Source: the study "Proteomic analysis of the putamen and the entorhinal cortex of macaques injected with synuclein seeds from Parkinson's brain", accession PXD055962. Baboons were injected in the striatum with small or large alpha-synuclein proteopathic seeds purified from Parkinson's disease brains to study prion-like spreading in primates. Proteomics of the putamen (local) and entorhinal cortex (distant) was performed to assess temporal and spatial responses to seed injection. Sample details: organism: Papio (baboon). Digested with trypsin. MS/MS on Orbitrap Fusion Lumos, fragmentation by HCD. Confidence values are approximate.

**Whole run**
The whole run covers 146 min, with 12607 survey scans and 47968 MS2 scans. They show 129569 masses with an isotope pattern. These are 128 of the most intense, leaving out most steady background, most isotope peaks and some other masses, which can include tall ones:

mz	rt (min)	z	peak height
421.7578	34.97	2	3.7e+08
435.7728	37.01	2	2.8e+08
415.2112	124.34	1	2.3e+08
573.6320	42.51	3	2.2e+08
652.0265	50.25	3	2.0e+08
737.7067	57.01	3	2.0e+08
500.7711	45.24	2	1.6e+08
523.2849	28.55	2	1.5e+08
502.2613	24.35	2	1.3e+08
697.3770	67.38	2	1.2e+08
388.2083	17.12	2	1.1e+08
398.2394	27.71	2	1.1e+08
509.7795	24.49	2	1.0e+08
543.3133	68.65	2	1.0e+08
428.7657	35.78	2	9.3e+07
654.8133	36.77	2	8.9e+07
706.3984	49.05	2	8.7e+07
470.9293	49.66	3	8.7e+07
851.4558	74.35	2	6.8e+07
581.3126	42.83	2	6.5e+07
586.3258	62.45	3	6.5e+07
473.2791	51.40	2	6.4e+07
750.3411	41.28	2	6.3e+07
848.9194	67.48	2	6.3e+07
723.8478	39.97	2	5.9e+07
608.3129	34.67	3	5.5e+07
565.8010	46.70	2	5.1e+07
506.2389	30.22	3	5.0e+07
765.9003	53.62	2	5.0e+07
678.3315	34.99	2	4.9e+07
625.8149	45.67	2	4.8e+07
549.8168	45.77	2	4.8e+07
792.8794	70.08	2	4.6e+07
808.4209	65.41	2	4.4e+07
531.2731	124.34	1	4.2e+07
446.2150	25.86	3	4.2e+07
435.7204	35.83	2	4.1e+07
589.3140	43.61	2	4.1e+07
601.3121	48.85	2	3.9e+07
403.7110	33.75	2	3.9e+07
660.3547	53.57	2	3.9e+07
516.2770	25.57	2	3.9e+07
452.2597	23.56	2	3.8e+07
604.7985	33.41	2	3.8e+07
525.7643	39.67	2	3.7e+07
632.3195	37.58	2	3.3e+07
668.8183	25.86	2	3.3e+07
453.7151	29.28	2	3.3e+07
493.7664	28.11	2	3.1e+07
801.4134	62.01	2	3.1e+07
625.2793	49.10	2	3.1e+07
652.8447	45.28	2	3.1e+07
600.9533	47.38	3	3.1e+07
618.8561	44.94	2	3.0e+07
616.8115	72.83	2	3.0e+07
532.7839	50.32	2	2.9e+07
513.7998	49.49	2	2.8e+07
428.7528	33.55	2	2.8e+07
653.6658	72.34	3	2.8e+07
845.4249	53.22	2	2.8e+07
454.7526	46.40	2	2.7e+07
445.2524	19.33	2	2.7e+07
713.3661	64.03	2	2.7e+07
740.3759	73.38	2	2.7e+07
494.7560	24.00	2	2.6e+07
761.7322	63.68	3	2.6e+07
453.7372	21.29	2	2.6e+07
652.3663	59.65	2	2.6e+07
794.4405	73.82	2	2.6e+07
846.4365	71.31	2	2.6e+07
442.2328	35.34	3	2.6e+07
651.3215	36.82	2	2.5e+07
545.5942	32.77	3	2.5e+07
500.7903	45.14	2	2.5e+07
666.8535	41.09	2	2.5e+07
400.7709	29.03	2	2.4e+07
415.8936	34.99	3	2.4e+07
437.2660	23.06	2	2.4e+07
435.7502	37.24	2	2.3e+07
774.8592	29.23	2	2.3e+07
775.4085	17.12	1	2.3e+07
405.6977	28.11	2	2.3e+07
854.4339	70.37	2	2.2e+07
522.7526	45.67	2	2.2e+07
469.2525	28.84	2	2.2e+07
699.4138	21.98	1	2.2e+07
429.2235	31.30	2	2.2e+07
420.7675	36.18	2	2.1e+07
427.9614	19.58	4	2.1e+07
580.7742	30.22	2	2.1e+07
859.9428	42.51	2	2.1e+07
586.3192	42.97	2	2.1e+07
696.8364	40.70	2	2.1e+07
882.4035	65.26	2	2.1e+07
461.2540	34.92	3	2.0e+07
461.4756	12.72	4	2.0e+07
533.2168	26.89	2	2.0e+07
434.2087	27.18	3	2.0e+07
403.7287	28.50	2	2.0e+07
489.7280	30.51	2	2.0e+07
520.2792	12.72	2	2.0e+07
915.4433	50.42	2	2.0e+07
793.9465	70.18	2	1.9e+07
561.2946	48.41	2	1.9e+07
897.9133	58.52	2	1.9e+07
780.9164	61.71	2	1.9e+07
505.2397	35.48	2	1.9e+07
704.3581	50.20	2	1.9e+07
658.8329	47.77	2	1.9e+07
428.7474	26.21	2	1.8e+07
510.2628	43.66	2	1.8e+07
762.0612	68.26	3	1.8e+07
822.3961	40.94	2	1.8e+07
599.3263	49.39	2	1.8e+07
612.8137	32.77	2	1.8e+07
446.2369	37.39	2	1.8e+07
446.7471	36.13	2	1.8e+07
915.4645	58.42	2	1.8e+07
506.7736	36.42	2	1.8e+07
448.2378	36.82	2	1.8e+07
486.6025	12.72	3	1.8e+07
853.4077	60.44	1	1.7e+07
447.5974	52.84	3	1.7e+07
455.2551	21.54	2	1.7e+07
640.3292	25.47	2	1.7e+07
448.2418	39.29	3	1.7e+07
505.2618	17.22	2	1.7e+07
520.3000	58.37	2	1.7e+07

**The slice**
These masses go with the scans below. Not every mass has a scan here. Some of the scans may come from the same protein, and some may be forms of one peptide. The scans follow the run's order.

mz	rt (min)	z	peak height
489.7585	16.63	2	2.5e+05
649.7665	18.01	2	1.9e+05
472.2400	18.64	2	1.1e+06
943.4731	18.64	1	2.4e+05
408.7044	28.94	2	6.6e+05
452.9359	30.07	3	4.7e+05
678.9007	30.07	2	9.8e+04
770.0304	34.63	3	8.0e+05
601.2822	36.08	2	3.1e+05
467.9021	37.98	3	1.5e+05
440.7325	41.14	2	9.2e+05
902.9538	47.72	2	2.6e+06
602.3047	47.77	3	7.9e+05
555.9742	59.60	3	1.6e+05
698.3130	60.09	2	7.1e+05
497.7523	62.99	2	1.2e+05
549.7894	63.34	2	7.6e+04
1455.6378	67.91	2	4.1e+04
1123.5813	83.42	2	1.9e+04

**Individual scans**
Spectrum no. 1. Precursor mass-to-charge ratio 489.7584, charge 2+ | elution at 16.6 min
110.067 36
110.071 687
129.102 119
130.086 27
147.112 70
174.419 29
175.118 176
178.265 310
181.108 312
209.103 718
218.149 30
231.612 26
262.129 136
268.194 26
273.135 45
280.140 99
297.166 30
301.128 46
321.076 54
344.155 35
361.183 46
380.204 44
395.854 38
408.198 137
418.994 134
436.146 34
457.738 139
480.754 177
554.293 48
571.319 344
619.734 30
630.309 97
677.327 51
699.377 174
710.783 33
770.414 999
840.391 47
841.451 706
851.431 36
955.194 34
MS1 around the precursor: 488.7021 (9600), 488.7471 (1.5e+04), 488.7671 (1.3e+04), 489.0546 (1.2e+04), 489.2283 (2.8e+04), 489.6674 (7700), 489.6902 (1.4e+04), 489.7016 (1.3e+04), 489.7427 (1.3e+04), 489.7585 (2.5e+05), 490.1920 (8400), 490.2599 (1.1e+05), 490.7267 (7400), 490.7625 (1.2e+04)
Sequence: HAAQPLGER (prob. 99%)
From: Ethanolamine-phosphate cytidylyltransferase (PCYT2, A0A096NTK3, Papio anubis)
Labelled peaks: imm H at 110.071 | y(1) at 175.118 | a(2) at 181.108 | b(2) at 209.103 | b(3)-H2O at 262.129 | b(3) at 280.140 | y(3)-NH3 at 344.155 | y(3) at 361.183 | a(4) at 380.204 | b(4) at 408.198 | precursor-H2O²⁺ at 480.754 | y(5)-NH3 at 554.293 | y(5) at 571.319 | y(6) at 699.377 | y(7) at 770.414 | y(8) at 841.451

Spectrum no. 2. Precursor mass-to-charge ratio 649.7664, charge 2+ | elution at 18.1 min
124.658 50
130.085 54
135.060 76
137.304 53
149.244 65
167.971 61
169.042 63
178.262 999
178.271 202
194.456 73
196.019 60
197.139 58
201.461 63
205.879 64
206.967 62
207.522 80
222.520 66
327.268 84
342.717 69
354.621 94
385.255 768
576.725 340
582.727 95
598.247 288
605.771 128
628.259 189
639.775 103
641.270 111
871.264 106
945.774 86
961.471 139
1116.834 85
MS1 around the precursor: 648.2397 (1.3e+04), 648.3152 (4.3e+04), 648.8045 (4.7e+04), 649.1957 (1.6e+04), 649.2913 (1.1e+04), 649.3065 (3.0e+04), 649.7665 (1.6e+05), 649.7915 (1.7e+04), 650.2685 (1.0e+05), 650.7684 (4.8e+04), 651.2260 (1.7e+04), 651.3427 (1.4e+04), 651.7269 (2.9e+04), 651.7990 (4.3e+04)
Sequence: unidentified

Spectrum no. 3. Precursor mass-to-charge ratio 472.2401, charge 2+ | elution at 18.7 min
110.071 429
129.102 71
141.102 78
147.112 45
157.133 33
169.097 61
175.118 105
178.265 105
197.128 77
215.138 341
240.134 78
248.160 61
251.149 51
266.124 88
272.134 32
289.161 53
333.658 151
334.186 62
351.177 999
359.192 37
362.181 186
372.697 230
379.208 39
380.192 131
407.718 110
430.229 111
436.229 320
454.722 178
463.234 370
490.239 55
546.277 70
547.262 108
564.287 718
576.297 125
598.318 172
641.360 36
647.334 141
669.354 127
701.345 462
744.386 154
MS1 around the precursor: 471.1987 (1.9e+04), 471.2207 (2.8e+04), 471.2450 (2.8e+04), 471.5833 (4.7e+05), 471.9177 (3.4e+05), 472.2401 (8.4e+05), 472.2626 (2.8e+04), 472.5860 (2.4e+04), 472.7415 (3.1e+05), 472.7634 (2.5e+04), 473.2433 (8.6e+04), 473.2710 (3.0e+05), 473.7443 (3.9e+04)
Sequence: EIHQFNR (prob. 99%)
From: Spectrin beta chain (SPTBN1, A0A096NAR9, Papio anubis)
Labelled peaks: imm H at 110.071 | y(1) at 175.118 | a(2) at 215.138 | int. IH at 251.149 | int. HQ at 266.124 | y(2)-NH3 at 272.134 | y(2) at 289.161 | y(5)²⁺ at 351.177 | b(3)-H2O at 362.181 | int. IHQ at 379.208 | b(3) at 380.192 | y(6)²⁺ at 407.718 | y(3) at 436.229 | precursor-H2O²⁺ at 463.234 | b(4)-H2O at 490.239 | y(4)-H2O at 546.277 | y(4)-NH3 at 547.262 | y(4) at 564.287 | y(5) at 701.345
Another precursor seems to contribute: KTEAPAAPAAQETK [z=3] - y(1) at 147.112 | y(2) at 248.160 | b(3) at 359.192 | b(4) at 430.229 | y(5) at 576.297 | b(6) at 598.318 | y(6) at 647.334 | b(7) at 669.354 | y(7) at 744.386

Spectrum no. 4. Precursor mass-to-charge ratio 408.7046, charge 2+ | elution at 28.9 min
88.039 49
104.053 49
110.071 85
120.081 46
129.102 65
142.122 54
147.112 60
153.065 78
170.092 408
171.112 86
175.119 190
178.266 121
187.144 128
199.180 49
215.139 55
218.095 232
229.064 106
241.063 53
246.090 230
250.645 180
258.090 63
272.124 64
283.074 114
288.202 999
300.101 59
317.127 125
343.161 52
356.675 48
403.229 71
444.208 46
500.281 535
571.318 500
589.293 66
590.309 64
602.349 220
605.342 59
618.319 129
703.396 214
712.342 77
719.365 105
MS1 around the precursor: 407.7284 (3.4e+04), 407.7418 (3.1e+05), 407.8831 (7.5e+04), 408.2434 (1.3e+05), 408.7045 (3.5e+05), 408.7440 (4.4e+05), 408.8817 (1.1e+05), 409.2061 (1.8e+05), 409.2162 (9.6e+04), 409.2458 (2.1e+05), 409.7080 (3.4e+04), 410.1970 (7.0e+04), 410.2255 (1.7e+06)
Sequence: NMAPDLR (prob. 99%)
From: Alpha-adducin (ADD1, A0A096NZ36, Papio anubis)
Labelled peaks: imm D at 88.039 | imm M at 104.053 | y(1) at 175.119 | a(2) at 218.095 | b(2)-NH3 at 229.064 | b(2) at 246.090 | y(4)²⁺ at 250.645 | y(2) at 288.202 | b(3)-NH3 at 300.101 | b(3) at 317.127 | y(3) at 403.229 | y(4) at 500.281 | y(5) at 571.318

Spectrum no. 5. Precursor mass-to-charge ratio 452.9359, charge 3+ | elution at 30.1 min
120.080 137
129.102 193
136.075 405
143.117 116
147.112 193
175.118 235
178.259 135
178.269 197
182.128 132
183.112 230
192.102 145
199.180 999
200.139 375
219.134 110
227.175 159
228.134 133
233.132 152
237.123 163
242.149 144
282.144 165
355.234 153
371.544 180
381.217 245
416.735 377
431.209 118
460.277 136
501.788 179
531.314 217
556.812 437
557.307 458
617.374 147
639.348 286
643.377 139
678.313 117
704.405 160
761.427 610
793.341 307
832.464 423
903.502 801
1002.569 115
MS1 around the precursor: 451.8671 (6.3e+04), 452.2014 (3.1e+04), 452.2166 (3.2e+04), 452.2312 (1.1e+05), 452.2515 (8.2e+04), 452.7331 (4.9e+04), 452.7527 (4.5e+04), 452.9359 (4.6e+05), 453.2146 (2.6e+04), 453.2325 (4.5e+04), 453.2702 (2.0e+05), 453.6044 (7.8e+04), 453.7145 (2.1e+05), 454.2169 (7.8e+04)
Sequence: LIQVAAGSSNLKR (prob. 99%)
From: aldehyde dehydrogenase (NAD(+)) (ALDH2, A0A096N8X2, Papio anubis)
Labelled peaks: y(1) at 175.118 | a(2) at 199.180 | y(3)-NH3²⁺ at 200.139 | b(2) at 227.175 | int. QV at 228.134 | int. IQ at 242.149 | b(3) at 355.234 | y(7)²⁺ at 381.217 | y(8)²⁺ at 416.735 | y(10)²⁺ at 501.788 | y(11)-H2O²⁺ at 556.812 | y(11)-NH3²⁺ at 557.307 | y(5) at 617.374 | y(6) at 704.405 | y(7) at 761.427 | y(8) at 832.464 | y(9) at 903.502 | y(10) at 1002.569

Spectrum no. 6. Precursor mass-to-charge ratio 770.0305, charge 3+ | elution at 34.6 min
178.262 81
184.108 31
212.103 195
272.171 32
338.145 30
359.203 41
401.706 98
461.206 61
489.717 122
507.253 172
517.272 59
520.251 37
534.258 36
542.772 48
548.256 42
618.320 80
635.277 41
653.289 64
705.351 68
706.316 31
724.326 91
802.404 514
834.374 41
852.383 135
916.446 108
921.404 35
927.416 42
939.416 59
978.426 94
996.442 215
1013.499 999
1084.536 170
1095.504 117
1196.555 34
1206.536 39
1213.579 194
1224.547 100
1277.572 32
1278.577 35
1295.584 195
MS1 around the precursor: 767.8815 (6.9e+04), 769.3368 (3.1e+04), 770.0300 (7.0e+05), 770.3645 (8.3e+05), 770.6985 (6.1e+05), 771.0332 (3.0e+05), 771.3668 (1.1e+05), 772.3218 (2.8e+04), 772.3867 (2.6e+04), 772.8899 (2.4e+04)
Sequence: EHASIDAQSGVEAPNPSTSASPR (prob. 99%)
From: NAD-dependent protein deacetylase (SIRT2, A0A0A0MVF2, Papio anubis)
Labelled peaks: int. PN-CO at 184.108 | int. PN at 212.103 | y(2) at 272.171 | b(3) at 338.145 | y(3) at 359.203 | y(8)²⁺ at 401.706 | b(9)-H2O²⁺ at 461.206 | b(10)-H2O²⁺ at 489.717 | y(10)²⁺ at 507.253 | y(5) at 517.272 | b(5)-H2O at 520.251 | y(11)-NH3²⁺ at 534.258 | y(11)²⁺ at 542.772 | b(11)²⁺ at 548.256 | y(6) at 618.320 | b(6)-H2O at 635.277 | b(6) at 653.289 | y(7) at 705.351 | b(7)-H2O at 706.316 | b(7) at 724.326 | y(8) at 802.404 | b(8)-H2O at 834.374 | b(8) at 852.383 | y(9) at 916.446 | b(9)-H2O at 921.404 | b(9) at 939.416 | b(10)-H2O at 978.426 | b(10) at 996.442 | y(10) at 1013.499 | y(11) at 1084.536 | b(11) at 1095.504 | y(12)-NH3 at 1196.555 | b(12)-H2O at 1206.536 | y(12) at 1213.579 | b(12) at 1224.547 | b(13)-H2O at 1277.572 | b(13)-H2O isotope at 1278.577 | b(13) at 1295.584

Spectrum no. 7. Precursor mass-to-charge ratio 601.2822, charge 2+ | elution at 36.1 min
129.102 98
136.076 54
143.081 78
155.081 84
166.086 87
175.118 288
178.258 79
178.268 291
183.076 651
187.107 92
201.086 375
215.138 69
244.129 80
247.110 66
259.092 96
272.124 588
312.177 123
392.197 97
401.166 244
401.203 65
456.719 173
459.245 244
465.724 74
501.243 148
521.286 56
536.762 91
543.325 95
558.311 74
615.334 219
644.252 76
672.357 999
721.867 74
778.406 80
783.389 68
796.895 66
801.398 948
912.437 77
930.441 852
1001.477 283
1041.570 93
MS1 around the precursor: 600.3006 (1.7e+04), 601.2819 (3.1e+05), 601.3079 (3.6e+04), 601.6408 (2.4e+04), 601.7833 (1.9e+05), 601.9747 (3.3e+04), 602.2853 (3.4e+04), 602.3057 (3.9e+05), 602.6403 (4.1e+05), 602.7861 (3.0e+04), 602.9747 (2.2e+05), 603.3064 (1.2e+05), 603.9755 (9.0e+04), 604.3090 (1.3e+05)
Sequence: (ac)-SAAEEGGVFHR (prob. 99%)
From: Serine/threonine-protein phosphatase CPPED1 (CPPED1, A0A096NLS5, Papio anubis)
Labelled peaks: int. AA at 143.081 | y(1) at 175.118 | b(2)-H2O at 183.076 | b(2) at 201.086 | a(3) at 244.129 | int. EE at 259.092 | b(3) at 272.124 | y(2) at 312.177 | y(7)-H2O²⁺ at 392.197 | b(4) at 401.166 | y(7)²⁺ at 401.203 | y(8)-H2O²⁺ at 456.719 | y(3) at 459.245 | y(8)²⁺ at 465.724 | y(9)²⁺ at 501.243 | y(10)²⁺ at 536.762 | y(4) at 558.311 | y(5) at 615.334 | b(7) at 644.252 | y(6) at 672.357 | y(7)-H2O at 783.389 | y(7) at 801.398 | y(8)-H2O at 912.437 | y(8) at 930.441 | y(9) at 1001.477

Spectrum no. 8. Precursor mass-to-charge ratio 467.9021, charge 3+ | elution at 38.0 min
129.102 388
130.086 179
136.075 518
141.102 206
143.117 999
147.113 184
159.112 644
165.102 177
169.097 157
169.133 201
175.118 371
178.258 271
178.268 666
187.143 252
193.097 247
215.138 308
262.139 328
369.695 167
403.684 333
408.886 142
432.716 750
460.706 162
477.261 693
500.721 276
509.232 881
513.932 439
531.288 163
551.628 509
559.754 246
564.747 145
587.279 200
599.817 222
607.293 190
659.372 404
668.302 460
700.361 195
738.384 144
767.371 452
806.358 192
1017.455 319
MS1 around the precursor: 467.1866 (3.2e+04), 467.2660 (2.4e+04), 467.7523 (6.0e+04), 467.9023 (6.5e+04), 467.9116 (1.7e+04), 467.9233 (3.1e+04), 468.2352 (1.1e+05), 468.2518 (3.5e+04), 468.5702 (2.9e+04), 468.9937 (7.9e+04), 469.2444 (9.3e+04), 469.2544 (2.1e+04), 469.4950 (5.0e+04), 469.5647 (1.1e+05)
Sequence: AVLTPNHMEFSR (prob. 99%)
From: ATP-dependent (S)-NAD(P)H-hydrate dehydratase (CARKD, A0A096NPN6, Papio anubis)
Labelled peaks: a(2) at 143.117 | y(1) at 175.118 | y(6)²⁺ at 403.684 | y(7)²⁺ at 460.706 | y(8)-NH3²⁺ at 500.721 | y(8)²⁺ at 509.232 | y(9)²⁺ at 559.754 | y(10)-H2O²⁺ at 607.293 | y(6) at 806.358 | y(8) at 1017.455

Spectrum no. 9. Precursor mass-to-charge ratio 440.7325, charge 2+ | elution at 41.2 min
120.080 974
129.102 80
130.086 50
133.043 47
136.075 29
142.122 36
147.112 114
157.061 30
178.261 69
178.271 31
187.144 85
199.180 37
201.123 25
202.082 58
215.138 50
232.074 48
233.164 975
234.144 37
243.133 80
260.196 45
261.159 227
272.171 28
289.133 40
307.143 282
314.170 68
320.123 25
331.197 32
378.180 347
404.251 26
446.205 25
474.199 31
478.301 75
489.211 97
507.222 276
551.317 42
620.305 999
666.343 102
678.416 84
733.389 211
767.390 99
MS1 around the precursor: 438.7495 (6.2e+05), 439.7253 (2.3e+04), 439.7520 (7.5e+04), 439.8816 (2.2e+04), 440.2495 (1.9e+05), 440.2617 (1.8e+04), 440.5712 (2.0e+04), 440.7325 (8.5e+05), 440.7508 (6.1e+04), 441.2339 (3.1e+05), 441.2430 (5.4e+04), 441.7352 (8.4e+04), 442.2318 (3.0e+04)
Sequence: FLLEAC(cam)K (prob. 98%)
From: glutaminase (GLS, A0A096NG62, Papio anubis)
Labelled peaks: imm F at 120.080 | y(1)-H2O at 129.102 | y(1)-NH3 at 130.086 | imm C(cam) at 133.043 | y(1) at 147.112 | int. LE-CO at 215.138 | int. AC(cam) at 232.074 | a(2) at 233.164 | int. LE at 243.133 | b(2) at 261.159 | y(2)-H2O at 289.133 | y(2) at 307.143 | int. LEA at 314.170 | y(3) at 378.180 | int. LEAC(cam) at 474.199 | y(4)-H2O at 489.211 | y(4) at 507.222 | y(5) at 620.305 | y(6) at 733.389

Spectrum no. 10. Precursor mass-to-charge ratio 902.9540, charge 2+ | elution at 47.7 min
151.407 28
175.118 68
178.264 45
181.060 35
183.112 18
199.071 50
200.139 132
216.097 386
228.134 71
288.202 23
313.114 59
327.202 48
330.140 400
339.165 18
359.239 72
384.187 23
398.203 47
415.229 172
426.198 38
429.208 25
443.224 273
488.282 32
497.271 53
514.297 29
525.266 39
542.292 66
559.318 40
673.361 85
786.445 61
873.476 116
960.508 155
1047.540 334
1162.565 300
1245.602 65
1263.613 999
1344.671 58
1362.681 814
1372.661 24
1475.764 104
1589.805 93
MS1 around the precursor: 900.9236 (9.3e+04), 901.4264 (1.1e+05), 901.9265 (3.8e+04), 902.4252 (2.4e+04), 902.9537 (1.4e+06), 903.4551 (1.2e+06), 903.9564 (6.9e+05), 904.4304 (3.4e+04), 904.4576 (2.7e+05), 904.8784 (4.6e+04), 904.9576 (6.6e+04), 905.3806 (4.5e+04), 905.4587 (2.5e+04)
Sequence: SQNIVTDSSSLNAEAIR (prob. 99%)
From: Spectrin beta chain (SPTBN1, A0A096NAR9, Papio anubis)
Labelled peaks: y(1) at 175.118 | b(2)-NH3 at 199.071 | int. NI-CO at 200.139 | b(2) at 216.097 | int. NI at 228.134 | y(2) at 288.202 | b(3)-NH3 at 313.114 | int. NIV at 327.202 | b(3) at 330.140 | y(3) at 359.239 | a(4) at 415.229 | b(4)-NH3 at 426.198 | b(4) at 443.224 | y(4) at 488.282 | a(5) at 514.297 | b(5)-NH3 at 525.266 | b(5) at 542.292 | y(5) at 559.318 | y(6) at 673.361 | y(7) at 786.445 | y(8) at 873.476 | y(9) at 960.508 | y(10) at 1047.540 | y(11) at 1162.565 | y(12)-H2O at 1245.602 | y(12) at 1263.613 | y(13)-H2O at 1344.671 | y(13) at 1362.681 | y(14) at 1475.764 | y(15) at 1589.805

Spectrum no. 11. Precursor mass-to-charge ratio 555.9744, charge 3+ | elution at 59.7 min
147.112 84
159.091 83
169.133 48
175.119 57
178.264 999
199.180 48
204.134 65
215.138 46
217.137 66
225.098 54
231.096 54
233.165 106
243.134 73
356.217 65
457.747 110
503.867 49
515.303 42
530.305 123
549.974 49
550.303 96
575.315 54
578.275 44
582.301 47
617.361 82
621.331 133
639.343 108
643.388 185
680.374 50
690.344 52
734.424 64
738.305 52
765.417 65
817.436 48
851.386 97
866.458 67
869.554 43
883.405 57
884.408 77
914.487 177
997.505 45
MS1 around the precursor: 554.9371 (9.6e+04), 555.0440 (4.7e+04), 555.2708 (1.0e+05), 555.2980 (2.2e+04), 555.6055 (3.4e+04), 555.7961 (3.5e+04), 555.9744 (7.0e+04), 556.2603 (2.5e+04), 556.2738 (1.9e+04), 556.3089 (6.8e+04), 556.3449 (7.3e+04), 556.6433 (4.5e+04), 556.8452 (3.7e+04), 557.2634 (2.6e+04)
Sequence: HSTLISIPHSFLWK (prob. 90%)
From: Potassium channel tetramerization domain containing 16 (KCTD16, A0A096NRX9, Papio anubis)
Labelled peaks: y(1) at 147.112 | imm W at 159.091 | b(2) at 225.098 | y(7)²⁺ at 457.747 | precursor-H2O³⁺ at 549.974 | precursor-NH3³⁺ at 550.303 | int. PHSFL at 582.301 | b(6)-H2O at 621.331 | b(6) at 639.343 | y(5) at 680.374 | b(7)-H2O at 734.424 | y(6) at 817.436 | y(7) at 914.487
Another precursor seems to contribute: ELLIIGGVAAR [z=2] - y(1) at 175.119 | b(2) at 243.134 | b(3) at 356.217 | y(6) at 530.305 | y(7) at 643.388 | y(9) at 869.554

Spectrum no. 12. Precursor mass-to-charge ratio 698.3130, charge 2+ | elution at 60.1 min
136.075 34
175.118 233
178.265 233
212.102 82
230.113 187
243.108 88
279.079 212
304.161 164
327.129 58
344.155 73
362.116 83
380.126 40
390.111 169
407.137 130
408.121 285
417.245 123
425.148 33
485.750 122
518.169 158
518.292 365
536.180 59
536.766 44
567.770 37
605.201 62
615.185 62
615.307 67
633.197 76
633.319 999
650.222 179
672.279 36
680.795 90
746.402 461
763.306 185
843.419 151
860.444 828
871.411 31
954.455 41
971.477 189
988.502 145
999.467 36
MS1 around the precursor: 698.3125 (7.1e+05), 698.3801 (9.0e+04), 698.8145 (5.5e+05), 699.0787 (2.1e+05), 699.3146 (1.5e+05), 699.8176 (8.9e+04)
Sequence: C(pyrocam)YTQNIDTLER (prob. 70%)
From: NAD-dependent protein deacetylase (SIRT2, A0A0A0MVF2, Papio anubis), if the peptide is right
Labelled peaks: imm Y at 136.075 | y(1) at 175.118 | int. TQ-H2O at 212.102 | int. TQ at 230.113 | int. QN at 243.108 | a(2) at 279.079 | y(2) at 304.161 | int. TQN at 344.155 | a(3) at 380.126 | b(3)-H2O at 390.111 | b(3) at 408.121 | y(3) at 417.245 | y(8)-H2O²⁺ at 485.750 | b(4)-H2O at 518.169 | y(4) at 518.292 | b(4) at 536.180 | y(9)-NH3²⁺ at 536.766 | y(5)-H2O at 615.307 | b(5)-NH3 at 633.197 | y(5) at 633.319 | b(5) at 650.222 | y(6) at 746.402 | b(6) at 763.306 | y(7)-NH3 at 843.419 | y(7) at 860.444 | y(8)-NH3 at 971.477 | y(8) at 988.502

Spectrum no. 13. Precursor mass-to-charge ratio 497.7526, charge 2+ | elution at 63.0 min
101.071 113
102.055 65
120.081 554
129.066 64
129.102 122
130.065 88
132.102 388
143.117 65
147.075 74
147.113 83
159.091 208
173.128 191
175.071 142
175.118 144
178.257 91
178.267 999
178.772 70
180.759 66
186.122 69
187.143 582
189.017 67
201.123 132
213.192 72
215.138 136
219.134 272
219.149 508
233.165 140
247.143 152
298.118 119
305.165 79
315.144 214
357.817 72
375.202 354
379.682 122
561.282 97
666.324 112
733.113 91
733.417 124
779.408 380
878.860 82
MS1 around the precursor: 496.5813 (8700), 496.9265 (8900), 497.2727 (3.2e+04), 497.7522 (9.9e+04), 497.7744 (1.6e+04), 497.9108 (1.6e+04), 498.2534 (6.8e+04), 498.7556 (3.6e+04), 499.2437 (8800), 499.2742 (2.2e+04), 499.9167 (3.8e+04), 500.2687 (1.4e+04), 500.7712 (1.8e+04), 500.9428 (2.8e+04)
Sequence: FVQWQSSI (prob. 98%)
From: Protein tweety homolog (TTYH1, A0A2I3M8M0, Papio anubis)
Labelled peaks: imm Q at 101.071 | imm F at 120.081 | y(1) at 132.102 | imm W at 159.091 | y(2)-H2O at 201.123 | y(2) at 219.134 | a(2) at 219.149 | b(2) at 247.143 | b(3) at 375.202 | b(4) at 561.282

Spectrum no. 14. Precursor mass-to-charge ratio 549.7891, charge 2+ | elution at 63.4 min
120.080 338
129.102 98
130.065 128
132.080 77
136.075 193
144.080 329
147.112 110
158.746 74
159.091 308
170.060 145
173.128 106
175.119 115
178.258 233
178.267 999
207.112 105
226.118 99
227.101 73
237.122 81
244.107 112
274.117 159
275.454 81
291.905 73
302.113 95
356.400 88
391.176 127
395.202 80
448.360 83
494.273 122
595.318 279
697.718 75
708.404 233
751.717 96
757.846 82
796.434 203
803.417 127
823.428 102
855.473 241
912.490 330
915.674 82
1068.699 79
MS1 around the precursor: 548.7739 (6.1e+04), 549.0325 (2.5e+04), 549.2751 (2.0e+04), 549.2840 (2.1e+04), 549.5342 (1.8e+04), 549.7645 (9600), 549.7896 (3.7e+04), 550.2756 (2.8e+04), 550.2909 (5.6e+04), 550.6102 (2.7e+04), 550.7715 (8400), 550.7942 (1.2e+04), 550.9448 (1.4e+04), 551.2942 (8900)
Sequence: WGFITVGYR (prob. 99%)
From: Potassium channel tetramerization domain containing 16 (KCTD16, A0A096NRX9, Papio anubis)
Labelled peaks: imm F at 120.080 | imm Y at 136.075 | imm W at 159.091 | y(1) at 175.119 | b(2) at 244.107 | b(3) at 391.176 | y(3) at 395.202 | y(4) at 494.273 | y(5) at 595.318 | y(6) at 708.404 | y(7) at 855.473 | y(8) at 912.490

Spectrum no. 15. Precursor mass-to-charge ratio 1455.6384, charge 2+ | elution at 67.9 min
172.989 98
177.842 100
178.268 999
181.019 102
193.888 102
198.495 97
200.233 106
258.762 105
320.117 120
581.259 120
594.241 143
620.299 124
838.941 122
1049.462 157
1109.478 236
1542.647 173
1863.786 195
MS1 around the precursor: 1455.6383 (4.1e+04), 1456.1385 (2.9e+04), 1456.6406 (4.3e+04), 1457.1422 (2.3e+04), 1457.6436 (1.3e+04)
Sequence: YSDVEVPASVTGYSFGSDGDSGTC(cam)SPLR (prob. 60%)
From: Alpha-adducin (ADD1, A0A096NZ36, Papio anubis), if the peptide is right
Labelled peaks: b(5) at 594.241 | y(10) at 1049.462 | y(22)²⁺ at 1109.478 | y(15) at 1542.647 | y(18) at 1863.786

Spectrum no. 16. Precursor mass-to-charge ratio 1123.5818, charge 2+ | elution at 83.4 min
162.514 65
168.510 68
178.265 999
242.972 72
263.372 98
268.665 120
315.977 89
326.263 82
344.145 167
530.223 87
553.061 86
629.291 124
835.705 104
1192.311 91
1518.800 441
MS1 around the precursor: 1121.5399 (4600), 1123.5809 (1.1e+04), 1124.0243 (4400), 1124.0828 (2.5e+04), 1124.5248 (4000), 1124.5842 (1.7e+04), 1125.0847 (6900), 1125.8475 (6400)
Sequence: WVDEVVPAAPYVTTLETLDK (prob. 60%)
From: Ethanolamine-phosphate cytidylyltransferase (PCYT2, A0A096NTK3, Papio anubis), if the peptide is right
Labelled peaks: int. VDE at 344.145 | b(4) at 530.223 | b(5) at 629.291 | y(14) at 1518.800

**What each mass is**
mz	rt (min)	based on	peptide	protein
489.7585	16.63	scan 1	HAAQPLGER	PCYT2
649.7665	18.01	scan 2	no label	-
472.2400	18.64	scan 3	EIHQFNR	SPTBN1
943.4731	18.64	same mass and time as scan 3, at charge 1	EIHQFNR	SPTBN1
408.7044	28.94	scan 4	NMAPDLR	ADD1
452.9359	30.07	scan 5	LIQVAAGSSNLKR	ALDH2
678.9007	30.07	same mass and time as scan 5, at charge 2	LIQVAAGSSNLKR	ALDH2
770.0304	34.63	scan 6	EHASIDAQSGVEAPNPSTSASPR	SIRT2
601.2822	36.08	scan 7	(ac)-SAAEEGGVFHR	CPPED1
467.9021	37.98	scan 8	AVLTPNHMEFSR	CARKD
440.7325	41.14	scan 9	FLLEAC(cam)K	GLS
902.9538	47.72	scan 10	SQNIVTDSSSLNAEAIR	SPTBN1
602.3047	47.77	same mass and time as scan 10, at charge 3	SQNIVTDSSSLNAEAIR	SPTBN1
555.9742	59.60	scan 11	HSTLISIPHSFLWK	KCTD16
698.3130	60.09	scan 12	C(pyrocam)YTQNIDTLER (uncertain)	SIRT2, if the peptide is right
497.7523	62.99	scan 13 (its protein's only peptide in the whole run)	FVQWQSSI	TTYH1 (rests on one peptide)
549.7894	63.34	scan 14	WGFITVGYR	KCTD16
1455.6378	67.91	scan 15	YSDVEVPASVTGYSFGSDGDSGTC(cam)SPLR (uncertain)	ADD1, if the peptide is right
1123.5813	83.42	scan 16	WVDEVVPAAPYVTTLETLDK (uncertain)	PCYT2, if the peptide is right

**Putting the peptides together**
- Scans 3 and 10: 2 peptides of Spectrin beta chain (SPTBN1, A0A096NAR9, Papio anubis). These scans cover residues 1486-1492 and 1548-1564 of its 2364 residues.
- Scans 11 and 14: 2 peptides of Potassium channel tetramerization domain containing 16 (KCTD16, A0A096NRX9, Papio anubis). These scans cover residues 40-53 and 163-171 of its 318 residues.